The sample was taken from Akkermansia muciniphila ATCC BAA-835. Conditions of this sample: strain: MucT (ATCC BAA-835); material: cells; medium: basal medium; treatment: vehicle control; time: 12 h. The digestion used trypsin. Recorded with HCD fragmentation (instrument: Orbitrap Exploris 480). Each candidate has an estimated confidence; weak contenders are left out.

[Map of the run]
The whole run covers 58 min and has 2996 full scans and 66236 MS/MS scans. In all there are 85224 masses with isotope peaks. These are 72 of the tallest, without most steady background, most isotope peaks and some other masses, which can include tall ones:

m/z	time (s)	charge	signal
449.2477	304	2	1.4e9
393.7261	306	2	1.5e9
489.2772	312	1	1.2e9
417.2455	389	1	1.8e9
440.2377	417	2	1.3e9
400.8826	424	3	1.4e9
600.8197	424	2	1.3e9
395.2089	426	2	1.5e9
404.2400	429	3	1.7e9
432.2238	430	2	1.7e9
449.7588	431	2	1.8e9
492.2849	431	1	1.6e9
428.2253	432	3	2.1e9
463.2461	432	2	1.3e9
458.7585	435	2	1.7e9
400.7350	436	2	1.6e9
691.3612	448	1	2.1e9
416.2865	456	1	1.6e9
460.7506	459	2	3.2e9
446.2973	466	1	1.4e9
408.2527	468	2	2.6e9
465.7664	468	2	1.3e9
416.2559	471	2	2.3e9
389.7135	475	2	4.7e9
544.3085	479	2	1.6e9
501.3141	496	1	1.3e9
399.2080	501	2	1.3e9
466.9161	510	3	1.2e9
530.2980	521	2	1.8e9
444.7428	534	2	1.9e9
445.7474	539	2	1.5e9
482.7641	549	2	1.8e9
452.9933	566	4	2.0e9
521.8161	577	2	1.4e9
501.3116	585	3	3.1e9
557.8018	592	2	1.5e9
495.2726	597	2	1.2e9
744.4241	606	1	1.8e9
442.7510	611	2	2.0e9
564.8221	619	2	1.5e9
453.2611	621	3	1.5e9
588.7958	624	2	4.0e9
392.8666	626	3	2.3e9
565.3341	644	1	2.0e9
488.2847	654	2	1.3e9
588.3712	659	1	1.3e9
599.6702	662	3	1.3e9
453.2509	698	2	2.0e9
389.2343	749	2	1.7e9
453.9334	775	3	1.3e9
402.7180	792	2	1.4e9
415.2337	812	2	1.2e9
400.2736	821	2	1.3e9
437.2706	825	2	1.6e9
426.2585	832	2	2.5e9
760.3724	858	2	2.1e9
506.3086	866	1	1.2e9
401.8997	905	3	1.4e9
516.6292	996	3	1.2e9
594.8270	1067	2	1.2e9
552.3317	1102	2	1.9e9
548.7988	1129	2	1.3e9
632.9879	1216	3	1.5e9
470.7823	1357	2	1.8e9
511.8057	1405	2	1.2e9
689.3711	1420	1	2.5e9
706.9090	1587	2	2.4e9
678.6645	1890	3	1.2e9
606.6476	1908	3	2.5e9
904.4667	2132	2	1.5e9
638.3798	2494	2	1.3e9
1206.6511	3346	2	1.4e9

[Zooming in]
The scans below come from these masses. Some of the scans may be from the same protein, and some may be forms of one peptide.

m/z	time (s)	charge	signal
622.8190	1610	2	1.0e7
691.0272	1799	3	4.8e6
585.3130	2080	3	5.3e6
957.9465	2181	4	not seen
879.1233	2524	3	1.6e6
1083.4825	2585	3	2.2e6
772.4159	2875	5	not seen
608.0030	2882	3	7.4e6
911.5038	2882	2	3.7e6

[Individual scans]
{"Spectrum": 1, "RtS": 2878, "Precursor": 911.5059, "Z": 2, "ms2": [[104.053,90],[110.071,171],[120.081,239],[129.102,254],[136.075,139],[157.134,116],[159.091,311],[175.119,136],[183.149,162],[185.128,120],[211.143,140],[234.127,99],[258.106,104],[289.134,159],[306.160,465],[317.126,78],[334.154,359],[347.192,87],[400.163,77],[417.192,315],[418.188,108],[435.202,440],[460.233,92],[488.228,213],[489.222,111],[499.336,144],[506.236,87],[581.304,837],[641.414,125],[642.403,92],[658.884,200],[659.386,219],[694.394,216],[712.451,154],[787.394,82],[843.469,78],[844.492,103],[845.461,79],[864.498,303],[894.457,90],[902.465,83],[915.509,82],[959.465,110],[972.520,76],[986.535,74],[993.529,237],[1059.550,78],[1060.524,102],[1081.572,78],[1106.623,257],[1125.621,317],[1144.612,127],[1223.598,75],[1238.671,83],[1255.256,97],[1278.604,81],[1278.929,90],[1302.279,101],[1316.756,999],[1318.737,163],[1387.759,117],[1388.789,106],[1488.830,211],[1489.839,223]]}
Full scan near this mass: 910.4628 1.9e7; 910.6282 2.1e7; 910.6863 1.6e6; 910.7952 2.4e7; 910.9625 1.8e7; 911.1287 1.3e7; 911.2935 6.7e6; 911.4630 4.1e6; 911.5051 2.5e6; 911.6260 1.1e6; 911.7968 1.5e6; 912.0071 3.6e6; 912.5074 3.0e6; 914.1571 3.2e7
Proposed peptide: WFTAPILEGLLPHAEK, highly likely, 90%
Identified fragments: [(110.071, "imm. H"), (120.081, "imm. F"), (129.102, "y1-H2O"), (159.091, "imm. W"), (183.149, "int(PI-CO)"), (211.143, "int(PI)"), (306.160, "a2"), (334.154, "b2"), (347.192, "y3"), (417.192, "b3-H2O"), (435.202, "b3"), (488.228, "b4-H2O"), (506.236, "b4"), (581.304, "y5"), (658.884, "y12++"), (659.386, "y12++ M+1"), (694.394, "y6"), (864.498, "y8"), (993.529, "y9"), (1106.623, "y10"), (1316.756, "y12"), (1488.830, "y14"), (1489.839, "y14 M+1")]

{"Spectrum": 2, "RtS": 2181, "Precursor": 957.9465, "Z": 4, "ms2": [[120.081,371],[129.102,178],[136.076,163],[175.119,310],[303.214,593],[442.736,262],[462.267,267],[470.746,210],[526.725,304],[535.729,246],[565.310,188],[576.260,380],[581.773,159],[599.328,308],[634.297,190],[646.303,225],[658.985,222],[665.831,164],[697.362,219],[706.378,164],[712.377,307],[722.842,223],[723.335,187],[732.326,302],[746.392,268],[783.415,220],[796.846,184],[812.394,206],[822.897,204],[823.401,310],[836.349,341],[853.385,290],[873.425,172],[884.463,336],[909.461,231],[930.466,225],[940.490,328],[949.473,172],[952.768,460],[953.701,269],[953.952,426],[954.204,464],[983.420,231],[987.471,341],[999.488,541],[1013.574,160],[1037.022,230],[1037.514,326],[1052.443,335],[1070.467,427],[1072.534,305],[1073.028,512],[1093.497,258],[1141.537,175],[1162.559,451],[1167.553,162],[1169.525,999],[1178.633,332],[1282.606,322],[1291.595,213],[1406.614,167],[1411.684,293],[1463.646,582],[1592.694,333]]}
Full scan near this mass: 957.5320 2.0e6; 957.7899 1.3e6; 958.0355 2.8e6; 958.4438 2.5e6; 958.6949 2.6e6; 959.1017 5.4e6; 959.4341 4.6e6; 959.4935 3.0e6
Proposed peptide: AREPKDDKPYEDSITLDVAMEEEEEYFHTSVR, highly likely, 90%
Identified fragments: [(120.081, "imm. F"), (136.076, "imm. Y"), (175.119, "y1"), (462.267, "y4"), (470.746, "b8++"), (565.310, "b5-NH3"), (599.328, "y5"), (697.362, "b6"), (722.842, "b12++"), (746.392, "y6"), (812.394, "b7"), (822.897, "b14++"), (823.401, "b14++ M+1"), (873.425, "b15++"), (909.461, "y7"), (940.490, "b8"), (953.701, "precursor-NH3++++"), (953.952, "precursor-NH3++++ M+1"), (954.204, "precursor-NH3++++ M+2"), (987.471, "b17++"), (1037.022, "b18++"), (1072.534, "b19++"), (1073.028, "b19++ M+1"), (1167.553, "y9")]

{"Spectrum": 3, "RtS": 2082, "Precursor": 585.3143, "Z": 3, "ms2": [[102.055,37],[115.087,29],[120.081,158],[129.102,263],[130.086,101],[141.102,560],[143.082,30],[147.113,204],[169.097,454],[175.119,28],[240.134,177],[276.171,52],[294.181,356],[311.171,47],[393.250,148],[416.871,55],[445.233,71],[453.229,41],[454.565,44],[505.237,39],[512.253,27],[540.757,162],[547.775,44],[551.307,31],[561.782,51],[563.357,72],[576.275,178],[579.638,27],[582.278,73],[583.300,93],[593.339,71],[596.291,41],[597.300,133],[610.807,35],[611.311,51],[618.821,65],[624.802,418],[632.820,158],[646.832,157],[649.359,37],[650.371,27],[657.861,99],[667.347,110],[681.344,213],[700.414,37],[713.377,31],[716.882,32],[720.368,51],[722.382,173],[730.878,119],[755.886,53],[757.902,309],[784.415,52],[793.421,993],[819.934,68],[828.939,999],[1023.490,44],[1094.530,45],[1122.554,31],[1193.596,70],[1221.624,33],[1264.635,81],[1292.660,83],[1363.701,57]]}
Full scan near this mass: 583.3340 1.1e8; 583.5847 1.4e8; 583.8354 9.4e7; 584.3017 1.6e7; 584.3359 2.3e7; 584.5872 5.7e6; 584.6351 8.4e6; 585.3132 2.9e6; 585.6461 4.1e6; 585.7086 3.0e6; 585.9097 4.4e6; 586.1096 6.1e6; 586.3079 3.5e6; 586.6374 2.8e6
Proposed peptide: PAAAEESLREHGIVFK, almost certain, 99%
Identified fragments: [(102.055, "imm. E"), (115.087, "int(AA-CO)"), (120.081, "imm. F"), (129.102, "y1-H2O"), (130.086, "y1-NH3"), (141.102, "a2"), (143.082, "int(AA)"), (147.113, "y1"), (169.097, "b2"), (240.134, "b3"), (276.171, "y2-H2O"), (294.181, "y2"), (311.171, "b4"), (393.250, "y3"), (563.357, "y5"), (579.638, "precursor-NH3+++"), (593.339, "y10++"), (596.291, "b11++"), (624.802, "b12++"), (657.861, "y11++"), (681.344, "b13++"), (700.414, "y6"), (713.377, "y12-H2O++"), (722.382, "y12++"), (730.878, "b14++"), (757.902, "y13++"), (784.415, "y14-H2O++"), (793.421, "y14++"), (819.934, "y15-H2O++"), (828.939, "y15++")]

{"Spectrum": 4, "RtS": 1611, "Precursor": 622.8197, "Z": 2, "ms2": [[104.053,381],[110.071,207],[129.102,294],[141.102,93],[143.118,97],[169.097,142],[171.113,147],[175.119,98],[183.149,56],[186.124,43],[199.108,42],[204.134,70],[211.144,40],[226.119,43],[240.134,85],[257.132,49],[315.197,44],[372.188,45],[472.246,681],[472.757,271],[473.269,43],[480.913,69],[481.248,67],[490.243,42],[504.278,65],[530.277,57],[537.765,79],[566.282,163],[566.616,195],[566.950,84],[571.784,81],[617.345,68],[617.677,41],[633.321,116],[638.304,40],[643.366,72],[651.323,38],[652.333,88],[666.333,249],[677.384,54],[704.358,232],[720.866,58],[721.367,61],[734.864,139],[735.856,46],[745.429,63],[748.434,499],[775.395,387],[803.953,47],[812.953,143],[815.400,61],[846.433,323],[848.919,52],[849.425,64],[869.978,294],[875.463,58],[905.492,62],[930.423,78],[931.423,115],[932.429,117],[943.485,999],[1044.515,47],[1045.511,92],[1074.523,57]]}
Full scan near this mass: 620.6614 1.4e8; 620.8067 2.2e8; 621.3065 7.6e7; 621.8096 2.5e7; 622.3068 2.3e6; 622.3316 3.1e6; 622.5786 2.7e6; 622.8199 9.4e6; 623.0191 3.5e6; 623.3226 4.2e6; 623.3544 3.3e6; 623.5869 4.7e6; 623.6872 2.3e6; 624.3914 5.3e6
Proposed peptide: GLMPAAAEESLR, almost certain, 99%
Identified fragments: [(104.053, "imm. M"), (141.102, "int(PA-CO)"), (143.118, "a2"), (169.097, "int(PA)"), (171.113, "b2"), (175.119, "y1"), (240.134, "int(PAA)"), (472.246, "y9++"), (504.278, "y4"), (537.765, "y10++"), (633.321, "y5"), (704.358, "y6"), (775.395, "y7"), (846.433, "y8"), (943.485, "y9"), (1074.523, "y10")]

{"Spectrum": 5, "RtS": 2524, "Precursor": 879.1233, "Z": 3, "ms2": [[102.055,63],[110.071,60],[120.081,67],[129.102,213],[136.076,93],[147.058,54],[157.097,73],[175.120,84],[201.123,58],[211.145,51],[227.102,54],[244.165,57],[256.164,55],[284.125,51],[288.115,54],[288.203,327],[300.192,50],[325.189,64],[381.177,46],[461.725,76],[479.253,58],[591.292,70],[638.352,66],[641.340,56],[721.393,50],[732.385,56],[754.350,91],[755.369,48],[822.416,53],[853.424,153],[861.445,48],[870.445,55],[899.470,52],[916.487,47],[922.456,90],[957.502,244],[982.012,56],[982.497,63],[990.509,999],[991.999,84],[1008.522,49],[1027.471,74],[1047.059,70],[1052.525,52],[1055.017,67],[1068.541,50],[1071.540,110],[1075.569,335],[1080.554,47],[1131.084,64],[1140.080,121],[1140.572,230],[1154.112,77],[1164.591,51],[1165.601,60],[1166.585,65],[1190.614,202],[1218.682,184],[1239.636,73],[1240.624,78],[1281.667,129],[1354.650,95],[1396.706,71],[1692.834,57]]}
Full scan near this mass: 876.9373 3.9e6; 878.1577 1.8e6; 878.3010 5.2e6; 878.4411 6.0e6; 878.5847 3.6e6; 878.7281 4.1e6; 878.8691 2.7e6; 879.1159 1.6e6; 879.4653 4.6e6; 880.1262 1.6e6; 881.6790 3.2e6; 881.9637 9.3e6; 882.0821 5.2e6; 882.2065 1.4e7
Proposed peptide: GVVTEGIPMVSRLNNFNGLYADLR, highly likely, 90%
Identified fragments: [(102.055, "imm. E"), (120.081, "imm. F"), (129.102, "a2"), (136.076, "imm. Y"), (157.097, "b2"), (175.120, "y1"), (201.123, "int(VT)"), (211.145, "int(IP)"), (256.164, "b3"), (288.203, "y2"), (300.192, "int(VVT)"), (638.352, "b7-H2O"), (982.012, "y17-NH3++"), (990.509, "y17++"), (1047.059, "y18++"), (1052.525, "b11-H2O"), (1068.541, "y9"), (1075.569, "y19++"), (1131.084, "y20-H2O++"), (1140.080, "y20++"), (1140.572, "y20++ M+1"), (1164.591, "y10-H2O"), (1165.601, "b22-H2O++"), (1190.614, "y21++")]

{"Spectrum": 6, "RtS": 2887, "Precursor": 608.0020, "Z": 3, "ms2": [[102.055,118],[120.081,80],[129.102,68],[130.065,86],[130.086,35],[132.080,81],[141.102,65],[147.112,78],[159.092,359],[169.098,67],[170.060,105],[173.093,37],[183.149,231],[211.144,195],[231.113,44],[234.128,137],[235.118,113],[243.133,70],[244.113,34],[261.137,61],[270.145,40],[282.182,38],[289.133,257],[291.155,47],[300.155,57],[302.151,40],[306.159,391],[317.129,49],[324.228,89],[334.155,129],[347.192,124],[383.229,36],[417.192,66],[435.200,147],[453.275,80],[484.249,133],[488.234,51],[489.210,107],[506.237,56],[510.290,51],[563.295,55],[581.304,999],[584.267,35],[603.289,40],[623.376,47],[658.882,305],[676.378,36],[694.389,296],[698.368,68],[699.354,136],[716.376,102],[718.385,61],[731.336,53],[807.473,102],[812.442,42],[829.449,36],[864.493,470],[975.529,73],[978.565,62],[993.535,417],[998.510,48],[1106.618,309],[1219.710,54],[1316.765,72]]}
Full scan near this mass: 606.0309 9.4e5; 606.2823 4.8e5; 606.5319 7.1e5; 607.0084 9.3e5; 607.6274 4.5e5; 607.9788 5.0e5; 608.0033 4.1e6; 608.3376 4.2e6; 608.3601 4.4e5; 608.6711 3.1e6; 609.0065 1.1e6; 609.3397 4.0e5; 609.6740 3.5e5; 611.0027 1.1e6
The same neutral mass as scan 1, at another charge and at about the same time. Recurring here: scan 1's y3, y5, y6, y8, y9, y10, y12 and y12++.
Proposed peptide: WFTAPILEGLLPHAEK, almost certain, 99%
Identified fragments: [(102.055, "imm. E"), (120.081, "imm. F"), (129.102, "y1-H2O"), (130.086, "y1-NH3"), (141.102, "int(AP-CO)"), (147.112, "y1"), (159.092, "imm. W"), (169.098, "int(AP)"), (173.093, "int(TA)"), (183.149, "int(PI-CO)"), (211.144, "int(PI)"), (235.118, "int(PH)"), (243.133, "int(LE)"), (270.145, "int(TAP)"), (282.182, "int(API)"), (291.155, "y5++"), (300.155, "int(LEG)"), (306.159, "a2"), (324.228, "int(PIL)"), (334.155, "b2"), (347.192, "y3"), (383.229, "int(TAPI)"), (417.192, "b3-H2O"), (435.200, "b3"), (484.249, "y4"), (506.237, "b4"), (510.290, "int(PILEG)"), (563.295, "y5-H2O"), (581.304, "y5"), (603.289, "b5"), (623.376, "int(PILEGL)"), (658.882, "y12++"), (676.378, "y6-H2O"), (694.389, "y6"), (698.368, "b6-H2O"), (716.376, "b6"), (807.473, "y7"), (864.493, "y8"), (975.529, "y9-H2O"), (993.535, "y9"), (1106.618, "y10"), (1219.710, "y11"), (1316.765, "y12")]

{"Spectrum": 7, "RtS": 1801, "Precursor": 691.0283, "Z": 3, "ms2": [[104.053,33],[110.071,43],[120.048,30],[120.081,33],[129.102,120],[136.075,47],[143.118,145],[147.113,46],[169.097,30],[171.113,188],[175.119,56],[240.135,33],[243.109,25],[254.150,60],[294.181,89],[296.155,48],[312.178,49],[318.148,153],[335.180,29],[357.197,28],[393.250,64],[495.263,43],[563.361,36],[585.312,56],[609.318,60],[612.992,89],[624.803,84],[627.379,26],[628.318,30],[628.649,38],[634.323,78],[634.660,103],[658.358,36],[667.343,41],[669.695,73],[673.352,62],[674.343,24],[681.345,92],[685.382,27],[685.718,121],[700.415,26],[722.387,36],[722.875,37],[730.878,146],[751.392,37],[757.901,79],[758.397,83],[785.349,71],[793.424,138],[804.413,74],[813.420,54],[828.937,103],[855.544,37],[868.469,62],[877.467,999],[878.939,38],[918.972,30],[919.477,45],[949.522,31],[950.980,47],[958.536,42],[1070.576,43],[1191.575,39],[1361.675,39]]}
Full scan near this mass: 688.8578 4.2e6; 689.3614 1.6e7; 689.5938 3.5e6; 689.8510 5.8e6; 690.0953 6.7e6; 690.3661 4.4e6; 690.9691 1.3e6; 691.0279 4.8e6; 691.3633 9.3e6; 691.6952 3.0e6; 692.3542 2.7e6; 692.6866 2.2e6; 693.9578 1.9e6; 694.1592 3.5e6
Relative to scan 3, the neutral mass is about 317.14 Da heavier. The peaks in common include that scan's y2, y3, y5, y6, y12++, y13++, y14++ and y15++. Shifted by that mass: that scan's b4 to 628.318 (b7 here).
Proposed peptide: GLM[Oxidation]PAAAEESLREHGIVFK, almost certain, 99%
Identified fragments: [(104.053, "imm. M"), (110.071, "imm. H"), (120.081, "imm. F"), (129.102, "y1-H2O"), (143.118, "a2"), (147.113, "y1"), (169.097, "int(PA)"), (171.113, "b2"), (240.135, "int(PAA)"), (254.150, "b3-CH4SO"), (294.181, "y2"), (318.148, "b3"), (393.250, "y3"), (563.361, "y5"), (585.312, "y16+++"), (628.318, "b7"), (634.323, "y17+++"), (634.660, "y17+++ M+1"), (669.695, "precursor-CH4SO+++"), (700.415, "y6"), (722.387, "y12++"), (757.901, "y13++"), (758.397, "y13++ M+1"), (793.424, "y14++"), (828.937, "y15++"), (868.469, "y16-H2O++"), (877.467, "y16++"), (950.980, "y17++")]

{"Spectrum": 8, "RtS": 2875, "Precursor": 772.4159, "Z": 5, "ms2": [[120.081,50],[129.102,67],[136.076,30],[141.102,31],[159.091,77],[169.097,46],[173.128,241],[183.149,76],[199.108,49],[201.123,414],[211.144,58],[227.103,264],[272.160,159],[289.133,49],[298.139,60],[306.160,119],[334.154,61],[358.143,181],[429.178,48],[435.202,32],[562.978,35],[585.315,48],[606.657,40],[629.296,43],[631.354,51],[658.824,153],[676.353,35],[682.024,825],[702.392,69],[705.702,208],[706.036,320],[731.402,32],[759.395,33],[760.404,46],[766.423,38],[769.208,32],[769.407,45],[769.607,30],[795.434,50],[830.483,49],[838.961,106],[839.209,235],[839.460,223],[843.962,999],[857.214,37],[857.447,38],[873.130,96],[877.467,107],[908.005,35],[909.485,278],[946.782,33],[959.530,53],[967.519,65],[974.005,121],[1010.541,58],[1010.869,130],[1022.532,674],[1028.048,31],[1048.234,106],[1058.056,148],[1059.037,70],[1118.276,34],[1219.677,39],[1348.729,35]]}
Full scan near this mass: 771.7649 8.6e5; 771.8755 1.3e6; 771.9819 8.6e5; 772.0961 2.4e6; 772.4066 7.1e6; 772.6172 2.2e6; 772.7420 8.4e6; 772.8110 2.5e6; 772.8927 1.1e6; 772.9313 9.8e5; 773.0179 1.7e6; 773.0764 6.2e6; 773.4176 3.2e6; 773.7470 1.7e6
Proposed peptide: WFTAPILEGLLPHAEKGLMPAAAEESLREHGIVFK, highly likely, 90%
Identified fragments: [(120.081, "imm. F"), (129.102, "y1-H2O"), (159.091, "imm. W"), (306.160, "a2"), (334.154, "b2"), (435.202, "b3"), (585.315, "y16+++"), (702.392, "b19+++"), (873.130, "y24+++"), (877.467, "y16++"), (967.519, "y27+++"), (1010.541, "b28+++"), (1010.869, "b28+++ M+1"), (1028.048, "y19++"), (1048.234, "y29+++"), (1118.276, "y31+++")]

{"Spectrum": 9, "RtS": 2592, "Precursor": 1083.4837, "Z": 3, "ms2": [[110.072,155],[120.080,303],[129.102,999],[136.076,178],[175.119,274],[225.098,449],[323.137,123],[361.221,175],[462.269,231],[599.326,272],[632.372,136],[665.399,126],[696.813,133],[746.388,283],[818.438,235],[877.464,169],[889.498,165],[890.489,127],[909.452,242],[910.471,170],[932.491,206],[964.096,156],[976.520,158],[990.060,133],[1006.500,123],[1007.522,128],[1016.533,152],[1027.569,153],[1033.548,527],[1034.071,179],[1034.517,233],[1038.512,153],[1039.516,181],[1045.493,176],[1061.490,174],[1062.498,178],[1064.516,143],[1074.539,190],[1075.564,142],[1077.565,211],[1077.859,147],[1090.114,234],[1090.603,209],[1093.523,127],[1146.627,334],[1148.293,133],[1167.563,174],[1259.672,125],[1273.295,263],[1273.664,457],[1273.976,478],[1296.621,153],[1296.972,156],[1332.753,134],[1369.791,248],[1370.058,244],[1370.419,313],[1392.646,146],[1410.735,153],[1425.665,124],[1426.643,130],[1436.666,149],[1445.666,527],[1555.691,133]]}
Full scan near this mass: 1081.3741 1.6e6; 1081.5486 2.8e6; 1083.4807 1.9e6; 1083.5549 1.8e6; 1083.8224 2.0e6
Proposed peptide: DDKPYEDSITLDVAMEEEEEYFHTSVR selected as M+1, highly likely, 90%
Identified fragments: [(110.072, "imm. H"), (120.080, "imm. F"), (136.076, "imm. Y"), (175.119, "y1"), (361.221, "y3"), (462.269, "y4"), (599.326, "y5"), (696.813, "b12++"), (746.388, "y6"), (909.452, "y7"), (1038.512, "y8"), (1039.516, "y8 M+1"), (1167.563, "y9")]

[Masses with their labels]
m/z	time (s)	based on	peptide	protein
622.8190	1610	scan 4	GLMPAAAEESLR	D-3-phosphoglycerate dehydrogenase (B2UQ07)
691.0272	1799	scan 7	GLM[Oxidation]PAAAEESLREHGIVFK	D-3-phosphoglycerate dehydrogenase (B2UQ07)
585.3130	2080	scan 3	PAAAEESLREHGIVFK	D-3-phosphoglycerate dehydrogenase (B2UQ07)
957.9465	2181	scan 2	AREPKDDKPYEDSITLDVAMEEEEEYFHTSVR	D-3-phosphoglycerate dehydrogenase (B2UQ07)
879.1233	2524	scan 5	GVVTEGIPMVSRLNNFNGLYADLR	D-3-phosphoglycerate dehydrogenase (B2UQ07)
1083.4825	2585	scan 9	DDKPYEDSITLDVAMEEEEEYFHTSVR selected as M+1	D-3-phosphoglycerate dehydrogenase (B2UQ07)
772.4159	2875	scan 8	WFTAPILEGLLPHAEKGLMPAAAEESLREHGIVFK	D-3-phosphoglycerate dehydrogenase (B2UQ07)
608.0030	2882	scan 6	WFTAPILEGLLPHAEK	D-3-phosphoglycerate dehydrogenase (B2UQ07)
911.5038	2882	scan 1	WFTAPILEGLLPHAEK	D-3-phosphoglycerate dehydrogenase (B2UQ07)

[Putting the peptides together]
- Scans 1, 2, 3, 4, 5, 6, 7, 8 and 9: 8 peptides of D-3-phosphoglycerate dehydrogenase (Amuc_0705, B2UQ07). These scans cover residues 358-448 of its 523 residues.